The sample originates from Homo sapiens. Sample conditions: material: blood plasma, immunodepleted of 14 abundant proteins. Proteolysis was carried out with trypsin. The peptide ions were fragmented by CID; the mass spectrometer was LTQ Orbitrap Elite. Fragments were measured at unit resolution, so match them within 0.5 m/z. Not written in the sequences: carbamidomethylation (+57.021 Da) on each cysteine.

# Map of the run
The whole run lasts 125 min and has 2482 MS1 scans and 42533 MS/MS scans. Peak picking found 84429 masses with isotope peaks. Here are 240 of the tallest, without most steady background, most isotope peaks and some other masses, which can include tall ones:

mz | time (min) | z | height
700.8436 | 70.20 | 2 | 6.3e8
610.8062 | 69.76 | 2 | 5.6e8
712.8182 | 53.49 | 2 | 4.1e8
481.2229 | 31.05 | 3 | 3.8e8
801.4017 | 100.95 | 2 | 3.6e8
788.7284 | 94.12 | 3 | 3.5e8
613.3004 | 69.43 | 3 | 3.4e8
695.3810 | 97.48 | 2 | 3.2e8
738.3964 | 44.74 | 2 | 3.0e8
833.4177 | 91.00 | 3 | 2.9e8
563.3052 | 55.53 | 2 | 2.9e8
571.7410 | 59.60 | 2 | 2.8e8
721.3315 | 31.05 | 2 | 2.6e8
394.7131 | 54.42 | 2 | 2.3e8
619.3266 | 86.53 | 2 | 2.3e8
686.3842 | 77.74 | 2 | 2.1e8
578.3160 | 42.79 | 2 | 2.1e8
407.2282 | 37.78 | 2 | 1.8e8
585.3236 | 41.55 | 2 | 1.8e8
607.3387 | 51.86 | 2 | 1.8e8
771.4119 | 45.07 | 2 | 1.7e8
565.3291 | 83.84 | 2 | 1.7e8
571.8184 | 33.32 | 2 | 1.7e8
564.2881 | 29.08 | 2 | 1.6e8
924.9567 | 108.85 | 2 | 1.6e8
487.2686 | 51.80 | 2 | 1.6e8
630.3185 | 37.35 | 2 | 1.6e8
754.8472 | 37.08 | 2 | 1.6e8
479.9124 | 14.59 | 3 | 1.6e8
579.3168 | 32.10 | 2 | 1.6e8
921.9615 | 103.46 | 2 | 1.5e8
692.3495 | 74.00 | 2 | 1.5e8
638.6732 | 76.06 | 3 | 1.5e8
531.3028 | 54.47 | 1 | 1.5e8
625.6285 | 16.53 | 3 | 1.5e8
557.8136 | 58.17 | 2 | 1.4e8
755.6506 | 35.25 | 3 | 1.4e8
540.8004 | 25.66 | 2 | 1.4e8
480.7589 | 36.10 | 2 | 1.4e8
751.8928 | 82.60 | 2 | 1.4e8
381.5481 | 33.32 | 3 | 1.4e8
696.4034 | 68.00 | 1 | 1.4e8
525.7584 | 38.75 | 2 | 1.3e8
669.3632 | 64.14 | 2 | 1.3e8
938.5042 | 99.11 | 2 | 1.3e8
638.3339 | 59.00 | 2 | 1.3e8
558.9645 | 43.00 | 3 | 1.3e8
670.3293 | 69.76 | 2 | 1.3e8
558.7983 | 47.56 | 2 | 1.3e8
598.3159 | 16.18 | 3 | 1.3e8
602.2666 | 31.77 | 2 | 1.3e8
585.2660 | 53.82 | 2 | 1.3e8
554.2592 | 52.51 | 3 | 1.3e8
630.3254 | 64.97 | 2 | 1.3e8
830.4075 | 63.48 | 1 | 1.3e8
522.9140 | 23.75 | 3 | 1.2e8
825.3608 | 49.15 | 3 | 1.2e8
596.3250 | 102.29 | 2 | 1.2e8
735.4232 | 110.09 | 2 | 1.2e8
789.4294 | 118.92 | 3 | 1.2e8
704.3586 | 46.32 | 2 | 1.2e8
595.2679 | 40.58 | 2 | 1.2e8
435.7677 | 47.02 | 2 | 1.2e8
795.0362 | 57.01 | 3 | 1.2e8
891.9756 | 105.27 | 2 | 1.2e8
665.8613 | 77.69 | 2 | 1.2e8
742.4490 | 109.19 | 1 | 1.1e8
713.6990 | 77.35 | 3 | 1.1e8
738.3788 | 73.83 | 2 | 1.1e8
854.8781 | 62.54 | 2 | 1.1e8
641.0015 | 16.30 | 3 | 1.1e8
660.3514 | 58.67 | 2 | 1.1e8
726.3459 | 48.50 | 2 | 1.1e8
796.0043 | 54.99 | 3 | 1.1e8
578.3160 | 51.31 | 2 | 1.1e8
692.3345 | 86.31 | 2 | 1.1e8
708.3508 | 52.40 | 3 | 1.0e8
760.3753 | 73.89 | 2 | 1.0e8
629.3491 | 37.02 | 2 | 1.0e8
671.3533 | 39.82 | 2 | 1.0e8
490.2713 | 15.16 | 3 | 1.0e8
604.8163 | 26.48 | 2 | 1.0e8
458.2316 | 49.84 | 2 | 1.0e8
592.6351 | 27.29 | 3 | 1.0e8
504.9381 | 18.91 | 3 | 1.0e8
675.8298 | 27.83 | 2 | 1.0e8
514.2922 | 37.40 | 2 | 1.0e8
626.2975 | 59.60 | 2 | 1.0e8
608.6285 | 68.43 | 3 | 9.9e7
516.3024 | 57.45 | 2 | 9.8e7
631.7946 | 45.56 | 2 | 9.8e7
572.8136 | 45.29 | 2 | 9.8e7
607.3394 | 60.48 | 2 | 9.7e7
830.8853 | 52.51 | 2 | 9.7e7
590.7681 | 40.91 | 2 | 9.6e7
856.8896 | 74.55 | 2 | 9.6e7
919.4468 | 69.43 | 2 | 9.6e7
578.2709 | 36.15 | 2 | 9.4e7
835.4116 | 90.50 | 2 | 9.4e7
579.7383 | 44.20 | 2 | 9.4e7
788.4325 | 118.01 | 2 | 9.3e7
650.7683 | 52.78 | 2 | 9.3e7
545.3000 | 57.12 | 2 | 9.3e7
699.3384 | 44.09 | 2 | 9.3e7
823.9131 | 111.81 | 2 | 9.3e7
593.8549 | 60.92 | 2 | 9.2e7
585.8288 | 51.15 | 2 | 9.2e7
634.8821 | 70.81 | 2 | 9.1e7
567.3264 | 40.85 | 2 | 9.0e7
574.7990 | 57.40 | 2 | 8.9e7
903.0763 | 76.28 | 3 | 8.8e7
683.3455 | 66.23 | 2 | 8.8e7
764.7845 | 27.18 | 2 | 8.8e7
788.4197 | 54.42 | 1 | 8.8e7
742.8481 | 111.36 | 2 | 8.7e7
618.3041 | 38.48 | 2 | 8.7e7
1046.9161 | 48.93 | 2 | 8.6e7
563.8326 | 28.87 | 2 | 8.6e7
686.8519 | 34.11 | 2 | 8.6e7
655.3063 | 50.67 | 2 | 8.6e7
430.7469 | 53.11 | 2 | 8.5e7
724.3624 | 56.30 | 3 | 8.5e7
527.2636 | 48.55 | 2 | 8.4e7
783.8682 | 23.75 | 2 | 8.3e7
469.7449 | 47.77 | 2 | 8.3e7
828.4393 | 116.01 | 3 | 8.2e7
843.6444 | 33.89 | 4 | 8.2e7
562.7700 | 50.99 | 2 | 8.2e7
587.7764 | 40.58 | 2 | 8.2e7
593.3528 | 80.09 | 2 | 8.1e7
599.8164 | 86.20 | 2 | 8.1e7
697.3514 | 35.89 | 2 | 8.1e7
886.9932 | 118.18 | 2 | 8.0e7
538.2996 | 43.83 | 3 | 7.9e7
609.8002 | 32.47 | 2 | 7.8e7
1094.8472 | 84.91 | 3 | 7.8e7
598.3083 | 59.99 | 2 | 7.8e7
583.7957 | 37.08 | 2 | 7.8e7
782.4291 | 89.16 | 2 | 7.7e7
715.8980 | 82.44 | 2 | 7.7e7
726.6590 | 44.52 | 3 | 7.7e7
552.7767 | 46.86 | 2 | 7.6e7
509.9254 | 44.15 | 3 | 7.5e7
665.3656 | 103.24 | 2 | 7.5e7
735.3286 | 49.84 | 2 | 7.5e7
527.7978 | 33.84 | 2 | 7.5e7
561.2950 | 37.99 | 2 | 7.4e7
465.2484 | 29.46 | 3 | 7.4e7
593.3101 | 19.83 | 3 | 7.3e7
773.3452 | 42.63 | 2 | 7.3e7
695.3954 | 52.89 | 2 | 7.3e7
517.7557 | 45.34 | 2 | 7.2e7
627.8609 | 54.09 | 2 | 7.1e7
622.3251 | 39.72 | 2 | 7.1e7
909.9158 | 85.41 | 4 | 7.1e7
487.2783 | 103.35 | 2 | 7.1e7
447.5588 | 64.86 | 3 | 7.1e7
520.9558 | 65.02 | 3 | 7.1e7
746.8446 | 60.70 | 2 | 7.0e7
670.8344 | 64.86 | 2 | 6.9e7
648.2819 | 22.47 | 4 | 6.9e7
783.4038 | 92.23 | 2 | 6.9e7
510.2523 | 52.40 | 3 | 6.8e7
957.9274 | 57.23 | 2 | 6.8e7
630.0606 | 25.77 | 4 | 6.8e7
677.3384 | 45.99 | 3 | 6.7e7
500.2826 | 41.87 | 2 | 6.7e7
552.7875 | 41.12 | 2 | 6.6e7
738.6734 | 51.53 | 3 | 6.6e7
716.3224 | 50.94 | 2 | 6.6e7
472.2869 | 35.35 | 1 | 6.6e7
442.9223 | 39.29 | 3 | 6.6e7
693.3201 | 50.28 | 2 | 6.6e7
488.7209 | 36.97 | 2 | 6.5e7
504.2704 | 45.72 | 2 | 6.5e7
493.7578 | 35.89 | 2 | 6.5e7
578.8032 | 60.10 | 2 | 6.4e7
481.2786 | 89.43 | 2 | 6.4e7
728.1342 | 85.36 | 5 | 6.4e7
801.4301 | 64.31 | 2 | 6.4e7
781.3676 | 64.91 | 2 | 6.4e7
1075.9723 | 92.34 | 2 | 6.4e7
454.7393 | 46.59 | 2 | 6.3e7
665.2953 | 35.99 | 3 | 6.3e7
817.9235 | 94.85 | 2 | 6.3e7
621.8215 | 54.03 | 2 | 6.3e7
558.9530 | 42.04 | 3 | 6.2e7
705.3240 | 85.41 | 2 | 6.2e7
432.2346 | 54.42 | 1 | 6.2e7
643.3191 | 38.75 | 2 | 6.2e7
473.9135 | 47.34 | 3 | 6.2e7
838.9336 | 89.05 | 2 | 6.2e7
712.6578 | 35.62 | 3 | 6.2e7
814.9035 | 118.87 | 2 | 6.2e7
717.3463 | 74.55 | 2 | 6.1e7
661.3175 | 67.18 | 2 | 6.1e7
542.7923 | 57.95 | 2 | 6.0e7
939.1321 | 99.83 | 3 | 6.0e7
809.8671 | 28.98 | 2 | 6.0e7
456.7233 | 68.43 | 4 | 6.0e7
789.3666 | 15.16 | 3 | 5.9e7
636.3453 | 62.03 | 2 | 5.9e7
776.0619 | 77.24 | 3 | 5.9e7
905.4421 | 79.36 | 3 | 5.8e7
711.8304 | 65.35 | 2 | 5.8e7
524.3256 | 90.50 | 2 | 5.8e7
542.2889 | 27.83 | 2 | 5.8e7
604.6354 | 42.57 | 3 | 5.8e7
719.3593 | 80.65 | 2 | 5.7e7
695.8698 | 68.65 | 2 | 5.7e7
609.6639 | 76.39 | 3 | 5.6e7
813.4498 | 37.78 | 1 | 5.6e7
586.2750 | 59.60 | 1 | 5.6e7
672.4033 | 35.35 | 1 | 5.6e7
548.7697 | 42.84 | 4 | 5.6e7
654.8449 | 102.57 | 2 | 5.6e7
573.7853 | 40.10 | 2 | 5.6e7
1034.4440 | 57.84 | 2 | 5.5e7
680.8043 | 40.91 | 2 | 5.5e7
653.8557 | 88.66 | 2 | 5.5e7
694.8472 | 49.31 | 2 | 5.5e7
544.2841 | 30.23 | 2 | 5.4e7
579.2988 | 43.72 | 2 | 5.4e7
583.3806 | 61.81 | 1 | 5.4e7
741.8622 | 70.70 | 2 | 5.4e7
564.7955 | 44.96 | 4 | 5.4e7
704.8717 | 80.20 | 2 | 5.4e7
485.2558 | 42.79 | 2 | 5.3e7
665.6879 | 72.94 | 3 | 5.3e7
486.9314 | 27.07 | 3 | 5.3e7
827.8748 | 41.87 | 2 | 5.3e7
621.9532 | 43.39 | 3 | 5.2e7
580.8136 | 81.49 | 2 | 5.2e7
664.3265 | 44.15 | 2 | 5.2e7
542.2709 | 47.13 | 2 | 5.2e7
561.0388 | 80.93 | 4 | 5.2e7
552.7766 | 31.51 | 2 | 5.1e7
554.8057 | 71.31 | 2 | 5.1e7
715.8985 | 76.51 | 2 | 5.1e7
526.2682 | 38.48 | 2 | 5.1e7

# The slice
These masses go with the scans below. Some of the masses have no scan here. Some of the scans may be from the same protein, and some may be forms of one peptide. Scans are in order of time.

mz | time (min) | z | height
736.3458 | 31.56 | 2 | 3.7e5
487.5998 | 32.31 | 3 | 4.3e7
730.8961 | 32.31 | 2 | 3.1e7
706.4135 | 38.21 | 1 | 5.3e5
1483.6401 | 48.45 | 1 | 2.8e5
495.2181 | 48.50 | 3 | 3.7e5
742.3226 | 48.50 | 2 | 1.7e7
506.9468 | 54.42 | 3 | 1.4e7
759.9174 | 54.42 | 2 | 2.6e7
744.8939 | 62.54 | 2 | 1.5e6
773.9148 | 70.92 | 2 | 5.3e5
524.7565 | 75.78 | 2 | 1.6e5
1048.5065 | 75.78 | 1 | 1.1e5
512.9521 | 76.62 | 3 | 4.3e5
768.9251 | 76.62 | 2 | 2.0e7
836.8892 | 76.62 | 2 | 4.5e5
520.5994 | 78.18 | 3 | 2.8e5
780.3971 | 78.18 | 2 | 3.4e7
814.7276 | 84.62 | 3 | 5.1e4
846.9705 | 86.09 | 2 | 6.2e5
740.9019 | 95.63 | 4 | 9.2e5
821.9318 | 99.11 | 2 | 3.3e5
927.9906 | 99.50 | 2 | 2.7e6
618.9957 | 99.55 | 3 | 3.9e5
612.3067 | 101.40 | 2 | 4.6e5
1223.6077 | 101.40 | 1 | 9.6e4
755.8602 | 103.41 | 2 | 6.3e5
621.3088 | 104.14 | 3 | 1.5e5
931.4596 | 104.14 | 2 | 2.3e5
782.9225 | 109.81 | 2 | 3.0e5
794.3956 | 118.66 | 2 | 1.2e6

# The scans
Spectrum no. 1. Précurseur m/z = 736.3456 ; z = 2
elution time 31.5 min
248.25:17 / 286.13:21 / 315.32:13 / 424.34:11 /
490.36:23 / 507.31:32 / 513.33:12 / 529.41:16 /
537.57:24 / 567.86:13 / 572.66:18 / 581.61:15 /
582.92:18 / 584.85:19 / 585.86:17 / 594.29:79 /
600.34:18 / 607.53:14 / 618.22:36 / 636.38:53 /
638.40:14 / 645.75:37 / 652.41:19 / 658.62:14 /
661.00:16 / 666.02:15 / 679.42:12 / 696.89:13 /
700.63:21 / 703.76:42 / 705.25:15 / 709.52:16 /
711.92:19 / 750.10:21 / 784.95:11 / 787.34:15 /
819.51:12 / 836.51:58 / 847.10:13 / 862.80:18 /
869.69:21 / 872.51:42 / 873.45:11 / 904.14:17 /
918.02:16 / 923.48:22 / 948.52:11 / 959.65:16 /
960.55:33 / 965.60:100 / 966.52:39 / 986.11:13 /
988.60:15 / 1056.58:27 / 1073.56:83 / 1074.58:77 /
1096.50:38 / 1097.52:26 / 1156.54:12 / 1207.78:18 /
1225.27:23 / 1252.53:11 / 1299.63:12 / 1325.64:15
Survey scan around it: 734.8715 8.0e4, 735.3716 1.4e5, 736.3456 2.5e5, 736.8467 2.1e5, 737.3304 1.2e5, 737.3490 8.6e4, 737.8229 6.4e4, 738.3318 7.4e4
Top candidate: [+27.9949]-QEINSHVEMQTK [0.90]
Fragment annotation: 965.60 (b8) | 1073.56 (y9) | 594.29 (y10++) | 836.51 (b7) | 636.38 (y5) | 872.51 (y7) | 966.52 (b8 isotope) | 1096.50 (b9) | 507.31 (y4) | 1056.58 (y9-NH3) | 1097.52 (b9 isotope) | 537.57 (y9++) | 286.13 (b2) | 600.34 (b5) | 248.25 (y2) | 959.65 (y8) | 1325.64 (b11) | 658.62 (y11++) | 513.33 (b4) | 819.51 (b7-NH3) | 873.45 (y7 isotope) | 948.52 (b8-NH3)

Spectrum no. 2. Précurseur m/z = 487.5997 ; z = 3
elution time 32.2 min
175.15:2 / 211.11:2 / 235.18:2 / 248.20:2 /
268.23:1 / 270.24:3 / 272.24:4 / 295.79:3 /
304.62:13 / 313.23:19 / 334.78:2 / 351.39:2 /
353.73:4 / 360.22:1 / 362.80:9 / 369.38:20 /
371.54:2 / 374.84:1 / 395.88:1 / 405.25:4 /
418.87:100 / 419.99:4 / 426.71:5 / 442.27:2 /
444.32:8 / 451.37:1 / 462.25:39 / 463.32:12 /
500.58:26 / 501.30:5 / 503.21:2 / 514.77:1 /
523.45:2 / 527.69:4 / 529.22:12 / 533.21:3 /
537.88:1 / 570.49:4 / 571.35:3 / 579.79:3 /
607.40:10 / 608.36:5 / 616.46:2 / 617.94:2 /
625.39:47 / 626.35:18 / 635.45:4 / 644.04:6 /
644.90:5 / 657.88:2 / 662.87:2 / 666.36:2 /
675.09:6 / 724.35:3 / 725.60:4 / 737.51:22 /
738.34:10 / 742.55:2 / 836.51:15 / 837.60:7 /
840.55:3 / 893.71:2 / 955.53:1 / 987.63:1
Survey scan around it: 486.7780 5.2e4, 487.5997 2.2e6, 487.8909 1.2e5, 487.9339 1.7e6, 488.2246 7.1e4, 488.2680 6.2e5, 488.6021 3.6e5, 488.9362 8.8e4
Top candidate: LRPVAAEVYGTER [0.99]
Fragment annotation: 418.87 (b8++) | 625.39 (y5) | 462.25 (y4) | 500.58 (b9++) | 737.51 (b7) | 369.38 (b7++) | 313.23 (y5++) | 626.35 (y5 isotope) | 836.51 (b8) | 304.62 (b6++) | 463.32 (y4 isotope) | 529.22 (b10++) | 607.40 (y5-H2O) | 738.34 (b7 isotope) | 362.80 (y6++) | 837.60 (b8 isotope) | 644.04 (b12++) | 353.73 (y6-H2O++) | 405.25 (y3) | 724.35 (y6) | 295.79 (b6-H2O++) | 270.24 (b2)

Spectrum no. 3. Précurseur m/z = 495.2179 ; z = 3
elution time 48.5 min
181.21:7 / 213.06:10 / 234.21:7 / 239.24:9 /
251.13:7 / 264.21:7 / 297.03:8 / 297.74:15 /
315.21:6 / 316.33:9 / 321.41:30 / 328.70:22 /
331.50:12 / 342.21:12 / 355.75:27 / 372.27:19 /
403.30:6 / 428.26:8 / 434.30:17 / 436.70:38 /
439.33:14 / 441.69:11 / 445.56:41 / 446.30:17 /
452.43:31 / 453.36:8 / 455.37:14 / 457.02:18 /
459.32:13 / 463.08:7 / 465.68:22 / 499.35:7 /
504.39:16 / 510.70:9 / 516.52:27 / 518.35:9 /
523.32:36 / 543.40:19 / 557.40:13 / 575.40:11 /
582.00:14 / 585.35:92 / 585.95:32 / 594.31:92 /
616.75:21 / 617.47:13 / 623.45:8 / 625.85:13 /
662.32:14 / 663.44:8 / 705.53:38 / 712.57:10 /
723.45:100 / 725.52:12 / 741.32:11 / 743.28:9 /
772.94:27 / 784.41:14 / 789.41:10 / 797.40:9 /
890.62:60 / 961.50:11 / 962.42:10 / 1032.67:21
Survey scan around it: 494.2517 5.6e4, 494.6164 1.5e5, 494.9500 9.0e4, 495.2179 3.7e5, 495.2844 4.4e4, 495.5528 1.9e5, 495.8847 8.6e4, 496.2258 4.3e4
Top candidate: EGQMESVEAAMSSK [0.99]
Fragment annotation: 723.45 (y7) | 585.35 (y11++) | 594.31 (y6) | 890.62 (b8) | 445.56 (b8++) | 436.70 (b8-H2O++) | 523.32 (y5) | 452.43 (y4) | 321.41 (y3) | 1032.67 (b10) | 446.30 (b4) | 434.30 (y4-H2O) | 662.32 (b6) | 455.37 (y9++) | 625.85 (b12++) | 557.40 (b5-H2O) | 961.50 (b9) | 575.40 (b5) | 428.26 (b4-H2O) | 663.44 (b6 isotope) | 453.36 (y4 isotope) | 234.21 (y2) | 315.21 (b3)

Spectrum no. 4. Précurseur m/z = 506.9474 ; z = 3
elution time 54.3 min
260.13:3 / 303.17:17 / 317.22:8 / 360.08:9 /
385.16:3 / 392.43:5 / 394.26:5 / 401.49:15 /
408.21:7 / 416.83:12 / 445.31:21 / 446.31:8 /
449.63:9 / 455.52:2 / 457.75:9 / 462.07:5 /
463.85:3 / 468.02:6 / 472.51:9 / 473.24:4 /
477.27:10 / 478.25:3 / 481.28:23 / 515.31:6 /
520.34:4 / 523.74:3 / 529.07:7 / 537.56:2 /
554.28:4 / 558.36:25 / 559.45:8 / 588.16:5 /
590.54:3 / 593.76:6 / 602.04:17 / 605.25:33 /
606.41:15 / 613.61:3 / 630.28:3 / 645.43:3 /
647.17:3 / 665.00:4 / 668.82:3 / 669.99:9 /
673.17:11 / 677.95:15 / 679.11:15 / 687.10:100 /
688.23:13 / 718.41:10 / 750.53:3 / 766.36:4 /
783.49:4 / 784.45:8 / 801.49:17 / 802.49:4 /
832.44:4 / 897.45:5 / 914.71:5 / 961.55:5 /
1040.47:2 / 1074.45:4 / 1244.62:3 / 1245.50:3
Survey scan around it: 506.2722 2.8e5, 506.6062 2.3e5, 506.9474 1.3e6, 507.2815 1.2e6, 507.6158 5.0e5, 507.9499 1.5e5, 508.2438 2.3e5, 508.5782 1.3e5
Top candidate: KGGSFQLNELQGLK [0.99]
Fragment annotation: 687.10 (b13++) | 605.25 (b6) | 558.36 (y5) | 481.28 (b9++) | 445.31 (y4) | 602.04 (b11++) | 303.17 (b6++) | 801.49 (y7) | 677.95 (b13-H2O++) | 606.41 (b6 isotope) | 401.49 (y7++) | 416.83 (b8++) | 718.41 (b7) | 477.27 (b5) | 457.75 (y8++) | 360.08 (b7++) | 472.51 (b9-H2O++) | 784.45 (y7-NH3) | 559.45 (y5 isotope) | 317.22 (y3) | 446.31 (y4 isotope) | 961.55 (b9) | 1074.45 (b10) | 802.49 (y7 isotope) | 783.49 (y7-H2O) | 832.44 (b8) | 478.25 (b5 isotope) | 260.13 (y2)

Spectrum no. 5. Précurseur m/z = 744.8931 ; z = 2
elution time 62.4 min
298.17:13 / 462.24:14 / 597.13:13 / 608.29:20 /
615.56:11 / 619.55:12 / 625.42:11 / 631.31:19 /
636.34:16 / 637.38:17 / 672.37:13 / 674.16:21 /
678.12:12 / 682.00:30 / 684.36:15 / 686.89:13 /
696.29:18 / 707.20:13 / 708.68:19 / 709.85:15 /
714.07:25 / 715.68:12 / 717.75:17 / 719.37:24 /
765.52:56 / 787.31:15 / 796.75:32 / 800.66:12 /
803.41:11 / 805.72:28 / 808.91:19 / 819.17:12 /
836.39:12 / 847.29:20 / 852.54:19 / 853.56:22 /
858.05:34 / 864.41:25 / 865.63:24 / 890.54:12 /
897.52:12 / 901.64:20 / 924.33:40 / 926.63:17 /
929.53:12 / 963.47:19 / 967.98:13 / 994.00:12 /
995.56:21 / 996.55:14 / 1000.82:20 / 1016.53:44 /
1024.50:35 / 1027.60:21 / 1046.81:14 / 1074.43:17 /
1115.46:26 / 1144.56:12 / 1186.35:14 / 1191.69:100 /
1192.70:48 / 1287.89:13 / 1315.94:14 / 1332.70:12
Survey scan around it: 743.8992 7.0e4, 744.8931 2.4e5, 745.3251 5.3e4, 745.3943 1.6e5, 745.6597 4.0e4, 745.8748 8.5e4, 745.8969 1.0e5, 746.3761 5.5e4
Relative to scan 2, the neutral mass is about 27.99 Da heavier. Shared peaks include that scan's y4 and y5. Moved by the same mass: scan 2's b2 to 298.17, b7 to 765.52.
Top candidate: [+27.9949]-LRPVAAEVYGTER [0.80]
Fragment annotation: 1191.69 (y11) | 765.52 (b7) | 1192.70 (y11 isotope) | 924.33 (y8) | 853.56 (y7) | 1027.60 (b9) | 995.56 (y9) | 608.29 (y5-NH3) | 636.34 (b6) | 462.24 (y4) | 996.55 (y9 isotope) | 298.17 (b2) | 625.42 (y5)

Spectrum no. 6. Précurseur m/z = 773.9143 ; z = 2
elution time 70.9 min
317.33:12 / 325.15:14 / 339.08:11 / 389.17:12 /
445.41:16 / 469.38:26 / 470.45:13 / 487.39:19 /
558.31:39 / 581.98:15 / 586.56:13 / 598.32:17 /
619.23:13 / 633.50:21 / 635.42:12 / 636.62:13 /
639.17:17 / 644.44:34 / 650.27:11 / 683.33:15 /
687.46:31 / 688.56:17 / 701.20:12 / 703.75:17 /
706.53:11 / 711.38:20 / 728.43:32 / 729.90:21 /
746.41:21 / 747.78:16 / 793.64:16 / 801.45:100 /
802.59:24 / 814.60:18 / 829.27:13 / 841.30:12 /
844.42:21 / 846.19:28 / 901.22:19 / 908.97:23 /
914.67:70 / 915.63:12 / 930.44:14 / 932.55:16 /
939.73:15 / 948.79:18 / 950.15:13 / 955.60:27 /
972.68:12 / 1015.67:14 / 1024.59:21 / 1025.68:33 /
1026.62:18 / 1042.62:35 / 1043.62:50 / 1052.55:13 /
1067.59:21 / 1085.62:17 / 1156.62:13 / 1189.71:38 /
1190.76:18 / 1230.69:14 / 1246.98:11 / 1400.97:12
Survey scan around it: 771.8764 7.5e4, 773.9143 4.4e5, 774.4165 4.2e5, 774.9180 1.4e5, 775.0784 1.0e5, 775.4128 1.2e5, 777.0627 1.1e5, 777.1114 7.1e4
Top candidate: [+27.9949]-KGGSFQLNELQGLK [0.50]; K[+27.9949]GGSFQLNELQGLK [0.35]
Fragment annotation (best match): 801.45 (y7) | 914.67 (y8) | 558.31 (y5) | 1189.71 (y10) | 1042.62 (y9) | 644.44 (b12++) | 728.43 (b7-H2O) | 687.46 (y6) | 802.59 (y7 isotope) | 1024.59 (y9-H2O) | 746.41 (b7) | 1190.76 (y10 isotope) | 639.17 (y11++) | 688.56 (y6 isotope) | 1085.62 (b10-NH3) | 445.41 (y4) | 1230.69 (b11) | 915.63 (y8 isotope) | 317.33 (y3)

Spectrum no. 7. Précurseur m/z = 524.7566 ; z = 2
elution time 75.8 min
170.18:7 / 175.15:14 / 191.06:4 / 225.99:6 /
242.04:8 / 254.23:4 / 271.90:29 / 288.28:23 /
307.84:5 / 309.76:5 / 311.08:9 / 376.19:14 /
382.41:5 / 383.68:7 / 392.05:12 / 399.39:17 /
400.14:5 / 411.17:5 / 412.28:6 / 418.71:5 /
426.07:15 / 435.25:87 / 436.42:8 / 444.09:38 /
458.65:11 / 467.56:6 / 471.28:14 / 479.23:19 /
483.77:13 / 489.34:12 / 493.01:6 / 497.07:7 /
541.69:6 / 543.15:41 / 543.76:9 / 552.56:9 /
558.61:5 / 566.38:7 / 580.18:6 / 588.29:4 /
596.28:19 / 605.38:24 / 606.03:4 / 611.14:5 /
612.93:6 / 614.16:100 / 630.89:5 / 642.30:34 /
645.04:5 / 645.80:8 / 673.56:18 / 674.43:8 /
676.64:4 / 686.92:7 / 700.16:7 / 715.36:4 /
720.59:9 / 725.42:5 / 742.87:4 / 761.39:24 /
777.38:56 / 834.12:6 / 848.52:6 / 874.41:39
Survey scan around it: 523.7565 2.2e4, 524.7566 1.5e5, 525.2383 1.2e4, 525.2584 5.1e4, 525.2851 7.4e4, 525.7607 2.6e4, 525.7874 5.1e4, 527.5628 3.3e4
Top candidate: [+27.9949]-DGAGDVAFIR [0.90]
Fragment annotation: 614.16 (b7) | 435.25 (y3) | 777.38 (y7) | 543.15 (b6) | 874.41 (b9) | 444.09 (b5) | 605.38 (y5) | 761.39 (b8) | 288.28 (y2) | 596.28 (b7-H2O) | 426.07 (b5-H2O) | 175.15 (y1) | 489.34 (y4-NH3) | 311.08 (b4-H2O) | 436.42 (y3 isotope) | 848.52 (y8) | 588.29 (y5-NH3)

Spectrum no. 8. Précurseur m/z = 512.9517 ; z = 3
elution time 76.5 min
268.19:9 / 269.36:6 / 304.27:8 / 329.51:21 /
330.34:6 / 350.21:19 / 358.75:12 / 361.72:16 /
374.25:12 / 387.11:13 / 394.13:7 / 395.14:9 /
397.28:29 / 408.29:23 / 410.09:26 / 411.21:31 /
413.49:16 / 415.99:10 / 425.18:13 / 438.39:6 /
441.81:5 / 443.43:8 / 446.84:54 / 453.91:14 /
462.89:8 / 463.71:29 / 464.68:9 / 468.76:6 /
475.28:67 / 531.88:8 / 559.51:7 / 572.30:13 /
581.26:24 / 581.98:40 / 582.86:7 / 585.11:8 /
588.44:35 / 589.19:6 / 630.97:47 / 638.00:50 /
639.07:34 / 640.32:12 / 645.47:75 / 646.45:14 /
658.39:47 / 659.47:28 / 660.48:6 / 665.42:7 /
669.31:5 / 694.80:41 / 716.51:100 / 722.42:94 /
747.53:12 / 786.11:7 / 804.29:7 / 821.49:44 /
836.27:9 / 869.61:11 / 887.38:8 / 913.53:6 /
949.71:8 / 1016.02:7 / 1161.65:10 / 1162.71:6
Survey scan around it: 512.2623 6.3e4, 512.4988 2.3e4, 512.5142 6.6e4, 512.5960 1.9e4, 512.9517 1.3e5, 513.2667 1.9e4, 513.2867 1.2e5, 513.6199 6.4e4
Top candidate: YLGPQYVAGITNLK [0.99]
Fragment annotation: 716.51 (y7) | 722.42 (b6) | 645.47 (y6) | 475.28 (y4 or b9++) | 446.84 (b8++) | 630.97 (y12++) | 821.49 (b7) | 588.44 (y5) | 411.21 (b7++) | 408.29 (y8++) | 361.72 (b6++) | 646.45 (y6 isotope) | 374.25 (y3) | 358.75 (y7++) | 531.88 (b10++) | 559.51 (b5)

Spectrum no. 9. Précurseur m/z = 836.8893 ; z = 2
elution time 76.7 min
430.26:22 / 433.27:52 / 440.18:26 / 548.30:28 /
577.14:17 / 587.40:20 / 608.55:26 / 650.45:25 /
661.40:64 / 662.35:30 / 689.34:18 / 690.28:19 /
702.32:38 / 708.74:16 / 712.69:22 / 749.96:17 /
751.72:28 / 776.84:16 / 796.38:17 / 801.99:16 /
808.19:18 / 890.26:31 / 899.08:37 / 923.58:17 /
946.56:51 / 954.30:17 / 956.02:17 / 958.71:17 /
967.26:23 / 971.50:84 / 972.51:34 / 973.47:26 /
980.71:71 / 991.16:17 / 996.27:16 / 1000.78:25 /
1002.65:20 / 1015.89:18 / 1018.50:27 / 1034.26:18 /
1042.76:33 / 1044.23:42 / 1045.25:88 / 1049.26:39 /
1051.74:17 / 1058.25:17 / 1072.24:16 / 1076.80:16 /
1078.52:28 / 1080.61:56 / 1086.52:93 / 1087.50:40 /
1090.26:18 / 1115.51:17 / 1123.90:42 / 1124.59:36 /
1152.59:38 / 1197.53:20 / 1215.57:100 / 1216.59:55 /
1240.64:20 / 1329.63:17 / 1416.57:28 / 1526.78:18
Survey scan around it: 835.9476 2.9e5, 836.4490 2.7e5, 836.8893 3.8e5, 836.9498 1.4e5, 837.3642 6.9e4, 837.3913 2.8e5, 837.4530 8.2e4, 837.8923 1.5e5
Top candidate: [+27.9949]-KTSLEDFYLDEER [0.30]; KTS[+27.9949]LEDFYLDEER [0.30]; KT[+27.9949]SLEDFYLDEER [0.20]
Fragment annotation (best match): 1215.57 (y9) | 1086.52 (y8) | 971.50 (y7) | 661.40 (y5) | 1216.59 (y9 isotope) | 433.27 (y3) | 1087.50 (y8 isotope) | 702.32 (b6) | 972.51 (y7 isotope) | 662.35 (y5 isotope) | 548.30 (y4) | 608.55 (y9++) | 430.26 (a4) | 587.40 (b5) | 1240.64 (b10) | 1197.53 (y9-H2O) | 749.96 (b12++ or y12-H2O++)

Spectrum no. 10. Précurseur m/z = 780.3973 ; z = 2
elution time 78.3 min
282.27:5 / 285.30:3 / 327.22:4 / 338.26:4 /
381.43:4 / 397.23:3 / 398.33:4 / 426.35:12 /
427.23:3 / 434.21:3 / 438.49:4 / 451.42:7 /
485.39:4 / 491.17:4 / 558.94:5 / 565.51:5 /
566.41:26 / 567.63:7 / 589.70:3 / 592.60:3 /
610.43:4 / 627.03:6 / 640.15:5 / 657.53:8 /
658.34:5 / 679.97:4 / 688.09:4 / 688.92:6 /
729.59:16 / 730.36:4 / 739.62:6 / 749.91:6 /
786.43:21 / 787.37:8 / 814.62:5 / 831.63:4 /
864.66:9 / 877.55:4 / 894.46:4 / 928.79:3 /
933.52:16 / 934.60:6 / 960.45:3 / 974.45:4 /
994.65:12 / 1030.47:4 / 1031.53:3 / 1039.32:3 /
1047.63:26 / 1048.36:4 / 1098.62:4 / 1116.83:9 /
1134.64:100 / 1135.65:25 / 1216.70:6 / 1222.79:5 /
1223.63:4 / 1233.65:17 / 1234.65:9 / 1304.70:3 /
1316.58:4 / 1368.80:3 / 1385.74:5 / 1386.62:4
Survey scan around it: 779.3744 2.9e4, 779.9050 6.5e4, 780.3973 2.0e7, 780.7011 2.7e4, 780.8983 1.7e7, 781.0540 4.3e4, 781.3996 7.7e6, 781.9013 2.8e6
Top candidate: LAAAVSNFGYDLYR [0.99]
Fragment annotation: 1134.64 (y9) | 1047.63 (y8) | 566.41 (y4) | 1135.65 (y9 isotope) | 786.43 (y6) | 1233.65 (y10) | 933.52 (y7) | 729.59 (y5) | 994.65 (b10) | 426.35 (b5) | 1234.65 (y10 isotope) | 787.37 (y6 isotope) | 451.42 (y3) | 934.60 (y7 isotope) | 1216.70 (y10-NH3) | 1222.79 (b12) | 1385.74 (b13) | 338.26 (y2) | 327.22 (b4) | 398.33 (a5) | 1223.63 (b12 isotope) | 1386.62 (b13 isotope) | 485.39 (a6) | 610.43 (b7-NH3) | 831.63 (b9) | 1368.80 (b13-NH3) | 427.23 (b5 isotope) | 1304.70 (y11)

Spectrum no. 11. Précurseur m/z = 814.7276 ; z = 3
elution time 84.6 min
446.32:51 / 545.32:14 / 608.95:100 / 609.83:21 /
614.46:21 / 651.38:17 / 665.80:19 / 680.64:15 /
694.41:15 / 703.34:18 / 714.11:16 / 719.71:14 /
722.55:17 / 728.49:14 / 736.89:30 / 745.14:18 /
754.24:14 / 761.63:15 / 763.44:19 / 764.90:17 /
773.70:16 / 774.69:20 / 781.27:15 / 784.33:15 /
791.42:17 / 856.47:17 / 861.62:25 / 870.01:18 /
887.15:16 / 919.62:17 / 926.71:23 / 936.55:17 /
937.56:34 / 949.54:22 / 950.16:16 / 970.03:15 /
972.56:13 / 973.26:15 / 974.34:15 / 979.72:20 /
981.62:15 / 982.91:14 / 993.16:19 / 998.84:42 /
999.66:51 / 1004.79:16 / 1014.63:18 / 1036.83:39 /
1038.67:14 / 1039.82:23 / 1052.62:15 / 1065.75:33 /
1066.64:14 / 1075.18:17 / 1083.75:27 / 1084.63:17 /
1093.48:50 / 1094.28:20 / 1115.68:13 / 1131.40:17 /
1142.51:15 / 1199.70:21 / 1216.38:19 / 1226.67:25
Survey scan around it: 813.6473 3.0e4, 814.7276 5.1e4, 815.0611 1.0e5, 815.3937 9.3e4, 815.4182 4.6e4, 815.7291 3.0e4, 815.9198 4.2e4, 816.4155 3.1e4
Top candidate: FSDASYQSINIPVTQN[+0.9840]MVPSSR [0.65]
Fragment annotation: 608.95 (y11++) | 446.32 (y4) | 998.84 (b18++) | 1226.67 (b11) | 949.54 (b17++) | 919.62 (y8) | 791.42 (y7) | 722.55 (y13++) | 545.32 (y5)

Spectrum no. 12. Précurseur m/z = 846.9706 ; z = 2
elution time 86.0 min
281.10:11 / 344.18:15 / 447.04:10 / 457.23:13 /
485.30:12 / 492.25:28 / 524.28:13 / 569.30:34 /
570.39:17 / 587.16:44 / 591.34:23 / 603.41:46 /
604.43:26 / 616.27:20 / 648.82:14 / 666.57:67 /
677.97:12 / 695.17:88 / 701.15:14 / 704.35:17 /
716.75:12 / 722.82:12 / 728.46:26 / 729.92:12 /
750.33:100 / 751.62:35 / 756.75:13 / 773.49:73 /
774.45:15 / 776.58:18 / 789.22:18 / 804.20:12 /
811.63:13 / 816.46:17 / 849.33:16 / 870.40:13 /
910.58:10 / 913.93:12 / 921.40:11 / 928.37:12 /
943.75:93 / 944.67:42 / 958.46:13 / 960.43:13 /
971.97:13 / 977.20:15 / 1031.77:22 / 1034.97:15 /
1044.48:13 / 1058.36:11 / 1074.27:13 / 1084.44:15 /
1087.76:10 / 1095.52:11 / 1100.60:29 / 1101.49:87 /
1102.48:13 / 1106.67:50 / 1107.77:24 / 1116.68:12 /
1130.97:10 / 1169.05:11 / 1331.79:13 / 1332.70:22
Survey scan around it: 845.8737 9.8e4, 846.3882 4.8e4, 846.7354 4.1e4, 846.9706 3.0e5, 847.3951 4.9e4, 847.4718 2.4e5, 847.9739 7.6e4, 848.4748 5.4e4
Top candidate: [+27.9949]-YLGPQYVAGITNLKK [0.85]
Fragment annotation: 750.33 (b6) | 943.75 (y9) | 695.17 (y13++) | 773.49 (y7) | 666.57 (y12++) | 1106.67 (y10) | 603.41 (y5) | 587.16 (b5) | 944.67 (y9 isotope) | 751.62 (y14++) | 569.30 (b5-H2O) | 1107.77 (y10 isotope) | 570.39 (b5-H2O isotope) | 849.33 (b7) | 774.45 (y7 isotope) | 344.18 (b3-H2O) | 960.43 (b9-NH3) | 1331.79 (y12) | 485.30 (y4-NH3)

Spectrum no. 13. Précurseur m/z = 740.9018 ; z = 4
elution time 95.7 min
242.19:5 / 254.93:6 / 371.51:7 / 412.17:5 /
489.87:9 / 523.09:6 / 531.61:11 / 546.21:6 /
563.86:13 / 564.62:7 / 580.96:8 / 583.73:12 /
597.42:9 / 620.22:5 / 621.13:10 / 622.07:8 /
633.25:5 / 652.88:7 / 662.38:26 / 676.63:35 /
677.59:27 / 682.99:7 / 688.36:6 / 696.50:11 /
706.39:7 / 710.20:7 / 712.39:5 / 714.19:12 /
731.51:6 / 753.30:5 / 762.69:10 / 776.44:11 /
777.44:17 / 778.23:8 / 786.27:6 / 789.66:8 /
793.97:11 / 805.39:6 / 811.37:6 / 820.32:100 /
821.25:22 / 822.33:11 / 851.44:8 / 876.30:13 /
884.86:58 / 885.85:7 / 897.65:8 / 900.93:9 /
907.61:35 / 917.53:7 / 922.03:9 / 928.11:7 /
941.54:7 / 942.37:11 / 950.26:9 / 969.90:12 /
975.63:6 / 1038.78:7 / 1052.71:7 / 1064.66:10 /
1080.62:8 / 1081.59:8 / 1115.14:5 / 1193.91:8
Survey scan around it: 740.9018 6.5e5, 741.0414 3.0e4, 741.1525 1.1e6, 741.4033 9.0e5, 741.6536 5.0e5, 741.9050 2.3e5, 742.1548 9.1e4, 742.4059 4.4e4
Top candidate: LQELHLSSNGLESLSPEFLRPVPQ[+0.9840]LR [0.55]; LQELHLSSN[+0.9840]GLESLSPEFLRPVPQLR [0.35]
Fragment annotation (best match): 820.32 (y14++) | 884.86 (y15++) | 907.61 (y24+++) | 563.86 (y9++) | 714.19 (y19+++) | 969.90 (y17++) | 621.13 (b5) | 950.26 (y25+++) | 941.54 (y16++) | 242.19 (b2)

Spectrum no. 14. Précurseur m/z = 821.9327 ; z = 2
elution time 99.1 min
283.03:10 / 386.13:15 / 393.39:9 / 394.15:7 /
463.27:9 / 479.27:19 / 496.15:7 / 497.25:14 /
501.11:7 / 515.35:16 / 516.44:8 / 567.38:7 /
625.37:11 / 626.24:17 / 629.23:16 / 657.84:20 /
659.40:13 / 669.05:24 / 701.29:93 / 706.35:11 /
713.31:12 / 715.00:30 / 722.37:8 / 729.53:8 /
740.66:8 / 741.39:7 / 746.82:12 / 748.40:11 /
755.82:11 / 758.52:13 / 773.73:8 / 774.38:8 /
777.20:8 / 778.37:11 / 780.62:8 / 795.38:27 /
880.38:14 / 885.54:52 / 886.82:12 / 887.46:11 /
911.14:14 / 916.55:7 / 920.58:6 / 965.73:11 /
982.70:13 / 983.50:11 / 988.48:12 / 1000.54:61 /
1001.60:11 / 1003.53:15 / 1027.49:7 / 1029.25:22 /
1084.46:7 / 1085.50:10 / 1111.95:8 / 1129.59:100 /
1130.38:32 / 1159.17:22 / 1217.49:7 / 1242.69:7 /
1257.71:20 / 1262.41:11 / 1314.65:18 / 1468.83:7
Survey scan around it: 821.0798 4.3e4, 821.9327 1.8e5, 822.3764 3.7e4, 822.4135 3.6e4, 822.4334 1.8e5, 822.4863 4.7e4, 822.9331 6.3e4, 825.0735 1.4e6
Top candidate: [+27.9949]-SVNGKEDAIWNLLR [0.85]
Fragment annotation: 1129.59 (y9) | 701.29 (y5) | 1000.54 (y8) | 885.54 (y7) | 715.00 (y12++) | 1257.71 (y10) | 657.84 (y11++) | 1314.65 (y11) | 626.24 (b6-NH3) | 515.35 (y4) | 386.13 (b4) | 497.25 (b5-NH3) | 1001.60 (y8 isotope) | 625.37 (b6-H2O) | 741.39 (b7-NH3) | 1242.69 (b11) | 1468.83 (b13) | 496.15 (b5-H2O) | 501.11 (y8++)

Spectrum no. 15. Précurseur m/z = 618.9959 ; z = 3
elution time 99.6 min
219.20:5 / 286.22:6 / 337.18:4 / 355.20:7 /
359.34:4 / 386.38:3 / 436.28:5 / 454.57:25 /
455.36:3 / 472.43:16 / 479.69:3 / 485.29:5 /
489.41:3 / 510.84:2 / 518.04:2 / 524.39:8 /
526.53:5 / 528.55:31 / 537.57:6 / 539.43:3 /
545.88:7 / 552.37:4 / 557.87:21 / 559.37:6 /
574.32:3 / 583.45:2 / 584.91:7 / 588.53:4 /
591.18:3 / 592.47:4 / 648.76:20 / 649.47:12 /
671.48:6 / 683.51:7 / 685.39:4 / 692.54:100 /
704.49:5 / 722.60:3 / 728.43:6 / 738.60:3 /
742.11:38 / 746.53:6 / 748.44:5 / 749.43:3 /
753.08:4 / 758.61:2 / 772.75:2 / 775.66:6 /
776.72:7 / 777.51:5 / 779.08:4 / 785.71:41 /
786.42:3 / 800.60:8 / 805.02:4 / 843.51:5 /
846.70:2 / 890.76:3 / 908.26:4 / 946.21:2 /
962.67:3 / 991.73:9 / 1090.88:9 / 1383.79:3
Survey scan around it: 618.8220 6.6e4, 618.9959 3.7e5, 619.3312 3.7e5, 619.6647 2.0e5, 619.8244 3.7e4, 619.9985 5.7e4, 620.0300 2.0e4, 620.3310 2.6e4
Top candidate: [+27.9949]-GVTSVSQIFHSPDLAIR [0.85]
Fragment annotation: 692.54 (b13++ or y12++) | 785.71 (y14++) | 742.11 (y13++) | 528.55 (y9++) | 454.57 (y8++ or y4-H2O) | 557.87 (y15+++) | 648.76 (y11++) | 472.43 (y4) | 524.39 (y14+++) | 800.60 (b8) | 355.20 (b4-H2O) | 584.91 (y10++) | 286.22 (b3) | 559.37 (b6) | 359.34 (y3) | 386.38 (y7++)

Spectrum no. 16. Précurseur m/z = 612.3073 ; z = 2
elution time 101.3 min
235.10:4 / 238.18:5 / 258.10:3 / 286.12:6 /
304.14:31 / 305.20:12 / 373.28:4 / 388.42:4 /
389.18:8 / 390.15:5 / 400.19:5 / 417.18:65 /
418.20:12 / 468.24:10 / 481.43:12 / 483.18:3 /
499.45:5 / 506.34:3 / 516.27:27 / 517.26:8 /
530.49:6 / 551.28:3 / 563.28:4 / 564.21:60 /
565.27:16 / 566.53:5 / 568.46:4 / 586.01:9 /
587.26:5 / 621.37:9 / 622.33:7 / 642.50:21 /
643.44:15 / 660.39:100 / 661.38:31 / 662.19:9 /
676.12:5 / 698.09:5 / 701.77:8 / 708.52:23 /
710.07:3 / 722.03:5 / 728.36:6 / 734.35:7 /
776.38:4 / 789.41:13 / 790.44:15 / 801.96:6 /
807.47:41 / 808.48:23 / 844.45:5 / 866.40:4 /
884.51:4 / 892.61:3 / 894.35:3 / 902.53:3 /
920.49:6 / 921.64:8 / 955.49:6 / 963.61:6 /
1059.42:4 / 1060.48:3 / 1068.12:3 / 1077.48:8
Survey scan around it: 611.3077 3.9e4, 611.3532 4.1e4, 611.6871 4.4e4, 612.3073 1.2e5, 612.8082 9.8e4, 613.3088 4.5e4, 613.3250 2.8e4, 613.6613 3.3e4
Top candidate: [+27.9949]-FQLFGSPSGQK [0.90]
Fragment annotation: 660.39 (y7) | 417.18 (b3) | 564.21 (b4) | 807.47 (y8) | 304.14 (b2) | 661.38 (y7 isotope) | 516.27 (y5) | 808.48 (y8 isotope) | 565.27 (b4 isotope) | 790.44 (y8-NH3) | 789.41 (y8-H2O) | 418.20 (b3 isotope) | 621.37 (b5) | 1077.48 (b10) | 389.18 (a3) | 517.26 (y5 isotope) | 920.49 (y9) | 286.12 (b2-H2O) | 400.19 (b3-NH3) | 1059.42 (b10-H2O) | 902.53 (y9-H2O)

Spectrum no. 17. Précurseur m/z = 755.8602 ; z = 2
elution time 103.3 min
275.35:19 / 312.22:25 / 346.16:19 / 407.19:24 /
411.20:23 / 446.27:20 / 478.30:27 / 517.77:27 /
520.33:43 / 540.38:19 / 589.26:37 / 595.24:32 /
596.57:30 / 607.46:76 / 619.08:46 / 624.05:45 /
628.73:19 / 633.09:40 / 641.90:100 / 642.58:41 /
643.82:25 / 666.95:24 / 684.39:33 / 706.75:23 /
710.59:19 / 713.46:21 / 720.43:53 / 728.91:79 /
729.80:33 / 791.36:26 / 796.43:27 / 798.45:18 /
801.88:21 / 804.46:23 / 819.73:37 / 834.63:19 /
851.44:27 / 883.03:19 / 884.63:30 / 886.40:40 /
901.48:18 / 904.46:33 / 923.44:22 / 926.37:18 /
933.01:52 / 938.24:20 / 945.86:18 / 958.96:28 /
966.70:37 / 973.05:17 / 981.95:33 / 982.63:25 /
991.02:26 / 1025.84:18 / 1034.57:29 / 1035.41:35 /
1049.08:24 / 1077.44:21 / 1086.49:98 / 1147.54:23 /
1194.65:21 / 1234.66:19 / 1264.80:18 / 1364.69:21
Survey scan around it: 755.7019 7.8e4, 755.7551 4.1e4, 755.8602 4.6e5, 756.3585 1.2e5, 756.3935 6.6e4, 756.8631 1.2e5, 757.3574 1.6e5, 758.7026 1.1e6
Top candidate: [+27.9949]-VTTSQDMLSIMEK [0.85]; VT[+27.9949]TSQDMLSIMEK [0.05]
Fragment annotation (best match): 641.90 (y11++) | 607.46 (y5) | 720.43 (y6) | 520.33 (y4) | 886.40 (b8-H2O) | 966.70 (y8) | 904.46 (b8) | 851.44 (y7) | 791.36 (b7) | 312.22 (b3-H2O) | 407.19 (y3) | 1364.69 (b12)

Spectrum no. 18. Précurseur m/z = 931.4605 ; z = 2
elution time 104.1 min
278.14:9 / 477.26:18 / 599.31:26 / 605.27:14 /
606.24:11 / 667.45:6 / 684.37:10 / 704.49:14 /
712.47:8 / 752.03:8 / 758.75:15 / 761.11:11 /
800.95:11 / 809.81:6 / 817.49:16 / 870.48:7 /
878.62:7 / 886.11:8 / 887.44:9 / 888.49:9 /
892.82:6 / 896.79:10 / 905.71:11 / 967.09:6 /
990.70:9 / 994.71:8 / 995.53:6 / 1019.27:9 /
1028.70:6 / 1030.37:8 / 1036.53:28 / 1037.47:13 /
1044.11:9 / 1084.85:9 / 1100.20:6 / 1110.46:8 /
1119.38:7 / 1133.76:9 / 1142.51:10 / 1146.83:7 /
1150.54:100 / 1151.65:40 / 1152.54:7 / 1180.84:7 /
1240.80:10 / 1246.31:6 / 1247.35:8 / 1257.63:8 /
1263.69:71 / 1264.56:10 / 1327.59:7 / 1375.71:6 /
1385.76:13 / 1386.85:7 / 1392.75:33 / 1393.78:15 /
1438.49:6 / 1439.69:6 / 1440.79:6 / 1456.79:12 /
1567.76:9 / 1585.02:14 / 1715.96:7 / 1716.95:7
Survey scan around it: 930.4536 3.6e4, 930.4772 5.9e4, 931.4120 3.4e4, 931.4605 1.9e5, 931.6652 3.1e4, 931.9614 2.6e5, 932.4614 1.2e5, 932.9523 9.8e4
Top candidate: LDLQEINNW[+31.9898]VQAQMK [0.90]
Fragment annotation: 1150.54 (y9) | 1263.69 (y10) | 1151.65 (y9 isotope) | 1392.75 (y11) | 1036.53 (y8) | 599.31 (b5) | 477.26 (y4) | 817.49 (y13++) | 1393.78 (y11 isotope) | 704.49 (y6) | 605.27 (y5) | 1385.76 (b11) | 1037.47 (y8 isotope) | 1456.79 (b12) | 761.11 (y12++) | 684.37 (a6) | 1264.56 (y10 isotope) | 278.14 (y2) | 1567.76 (b13-NH3) | 712.47 (b6) | 1257.63 (b10) | 752.03 (y12-H2O++) | 1715.96 (b14) | 1716.95 (b14 isotope) | 1386.85 (b11 isotope) | 1375.71 (y11-NH3)

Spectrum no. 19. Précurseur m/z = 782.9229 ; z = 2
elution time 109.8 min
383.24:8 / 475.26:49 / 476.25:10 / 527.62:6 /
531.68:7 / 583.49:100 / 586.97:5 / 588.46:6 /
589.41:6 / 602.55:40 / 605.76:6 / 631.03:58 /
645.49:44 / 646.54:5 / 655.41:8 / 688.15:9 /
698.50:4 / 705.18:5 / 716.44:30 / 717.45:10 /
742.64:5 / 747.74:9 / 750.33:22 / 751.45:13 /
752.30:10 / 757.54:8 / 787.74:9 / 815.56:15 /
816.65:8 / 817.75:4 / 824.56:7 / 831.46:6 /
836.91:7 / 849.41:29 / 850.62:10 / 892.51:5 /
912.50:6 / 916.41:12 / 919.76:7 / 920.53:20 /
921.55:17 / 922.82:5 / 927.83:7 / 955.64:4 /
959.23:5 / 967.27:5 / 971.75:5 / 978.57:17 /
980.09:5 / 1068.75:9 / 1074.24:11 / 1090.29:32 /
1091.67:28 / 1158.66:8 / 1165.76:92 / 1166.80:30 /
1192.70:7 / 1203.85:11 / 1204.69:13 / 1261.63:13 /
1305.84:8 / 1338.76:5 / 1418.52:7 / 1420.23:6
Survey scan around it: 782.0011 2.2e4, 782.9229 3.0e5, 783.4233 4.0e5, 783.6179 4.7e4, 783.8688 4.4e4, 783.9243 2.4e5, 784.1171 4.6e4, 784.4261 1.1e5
Compared with scan 8, the neutral mass is about 28.00 Da heavier. The peaks in common include that scan's y5, y6, y7 and y12++. Shifted by that mass: scan 8's b6 to 750.33, b7 to 849.41.
Top candidate: [+27.9949]-YLGPQYVAGITNLK [0.85]
Fragment annotation: 631.03 (y12++) | 475.26 (y4) | 645.49 (y6) | 602.55 (y11++) | 716.44 (y7) | 849.41 (b7) | 750.33 (b6) | 920.53 (b8) | 978.57 (y9) | 815.56 (y8) | 751.45 (b6 isotope) | 1203.85 (y11) | 717.45 (y7 isotope) | 476.25 (y4 isotope) | 816.65 (y8 isotope) | 588.46 (y5) | 831.46 (b7-H2O) | 892.51 (a8) | 646.54 (y6 isotope) | 698.50 (y7-H2O)

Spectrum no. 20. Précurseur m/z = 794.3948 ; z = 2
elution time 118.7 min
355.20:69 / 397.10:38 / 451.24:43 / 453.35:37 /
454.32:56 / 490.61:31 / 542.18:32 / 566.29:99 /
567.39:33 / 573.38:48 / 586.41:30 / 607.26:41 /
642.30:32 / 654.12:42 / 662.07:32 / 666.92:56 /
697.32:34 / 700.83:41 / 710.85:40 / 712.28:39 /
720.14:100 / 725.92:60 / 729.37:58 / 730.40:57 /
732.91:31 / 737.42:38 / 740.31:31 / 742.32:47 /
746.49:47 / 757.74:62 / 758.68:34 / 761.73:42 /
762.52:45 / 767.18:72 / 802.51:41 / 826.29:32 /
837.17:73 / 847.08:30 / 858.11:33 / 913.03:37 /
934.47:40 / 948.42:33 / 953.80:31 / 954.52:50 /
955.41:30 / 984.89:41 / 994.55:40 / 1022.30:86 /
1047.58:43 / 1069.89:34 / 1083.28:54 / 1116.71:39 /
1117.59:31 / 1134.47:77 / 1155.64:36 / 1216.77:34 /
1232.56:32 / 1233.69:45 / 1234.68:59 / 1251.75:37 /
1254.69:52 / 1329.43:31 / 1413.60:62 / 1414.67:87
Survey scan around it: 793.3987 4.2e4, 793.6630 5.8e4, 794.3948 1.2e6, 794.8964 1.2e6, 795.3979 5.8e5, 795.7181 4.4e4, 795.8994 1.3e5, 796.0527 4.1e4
Top candidate: unidentified

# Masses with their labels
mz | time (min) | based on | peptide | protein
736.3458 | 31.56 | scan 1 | [+27.9949]-QEINSHVEMQTK | SERPINA7
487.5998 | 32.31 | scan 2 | LRPVAAEVYGTER | LTF
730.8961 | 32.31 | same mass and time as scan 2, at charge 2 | LRPVAAEVYGTER | LTF
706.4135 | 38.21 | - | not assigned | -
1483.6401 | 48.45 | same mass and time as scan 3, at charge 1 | EGQMESVEAAMSSK | SERPINA7
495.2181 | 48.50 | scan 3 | EGQMESVEAAMSSK | SERPINA7
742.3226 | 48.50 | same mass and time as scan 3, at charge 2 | EGQMESVEAAMSSK | SERPINA7
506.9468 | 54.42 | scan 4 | KGGSFQLNELQGLK | LTF
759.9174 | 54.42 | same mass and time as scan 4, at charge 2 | KGGSFQLNELQGLK | LTF
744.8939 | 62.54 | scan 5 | [+27.9949]-LRPVAAEVYGTER (uncertain) | LTF, if the peptide is right
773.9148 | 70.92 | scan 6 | [+27.9949]-KGGSFQLNELQGLK (site uncertain) | LTF
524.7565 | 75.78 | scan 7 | [+27.9949]-DGAGDVAFIR | LTF
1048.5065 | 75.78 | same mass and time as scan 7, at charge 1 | [+27.9949]-DGAGDVAFIR | LTF
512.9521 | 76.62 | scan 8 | YLGPQYVAGITNLK | LTF
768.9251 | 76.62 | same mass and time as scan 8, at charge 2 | YLGPQYVAGITNLK | LTF
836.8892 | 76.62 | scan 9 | [+27.9949]-KTSLEDFYLDEER (only a guess) | SERPINF1, if the peptide is right
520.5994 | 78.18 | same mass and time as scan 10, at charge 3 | LAAAVSNFGYDLYR | SERPINF1
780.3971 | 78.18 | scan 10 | LAAAVSNFGYDLYR | SERPINF1
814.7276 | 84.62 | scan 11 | FSDASYQSINIPVTQN[+0.9840]MVPSSR (uncertain) | C5, if the peptide is right
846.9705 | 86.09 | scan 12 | [+27.9949]-YLGPQYVAGITNLKK | LTF
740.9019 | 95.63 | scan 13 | LQELHLSSNGLESLSPEFLRPVPQ[+0.9840]LR (site uncertain) | LRG1
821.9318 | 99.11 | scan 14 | [+27.9949]-SVNGKEDAIWNLLR | LTF
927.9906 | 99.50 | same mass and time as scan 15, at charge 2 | [+27.9949]-GVTSVSQIFHSPDLAIR | SERPING1
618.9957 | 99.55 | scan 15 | [+27.9949]-GVTSVSQIFHSPDLAIR | SERPING1
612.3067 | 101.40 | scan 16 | [+27.9949]-FQLFGSPSGQK | LTF
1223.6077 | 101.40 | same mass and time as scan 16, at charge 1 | [+27.9949]-FQLFGSPSGQK | LTF
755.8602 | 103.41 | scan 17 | [+27.9949]-VTTSQDMLSIMEK (site uncertain) | SERPING1
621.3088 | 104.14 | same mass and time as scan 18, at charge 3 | LDLQEINNW[+31.9898]VQAQMK | SERPINF1
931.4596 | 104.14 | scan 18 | LDLQEINNW[+31.9898]VQAQMK | SERPINF1
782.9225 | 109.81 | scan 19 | [+27.9949]-YLGPQYVAGITNLK | LTF
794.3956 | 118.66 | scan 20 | not assigned | -

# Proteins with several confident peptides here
- Scans 1 and 3: 2 peptides of Thyroxine-binding globulin (SERPINA7, P05543). These scans cover residues 171-182 and 274-287 of its 415 residues.
- Scans 2, 4, 6, 7, 8, 12, 14, 16 and 19: 7 peptides of Lactotransferrin (LTF, P02788). These scans cover residues 93-105, 119-132, 220-229, 278-291, 305-315 and 681-695 of its 710 residues. Scan 5 may belong here too.
- Scans 10 and 18: 2 peptides of Pigment epithelium-derived factor (SERPINF1, P36955). These scans cover residues 54-67 and 175-189 of its 418 residues. Scan 9 may belong here too.
- Scans 15 and 17: 2 peptides of Plasma protease C1 inhibitor (SERPING1, P05155). These scans cover residues 217-233 and 403-415 of its 500 residues.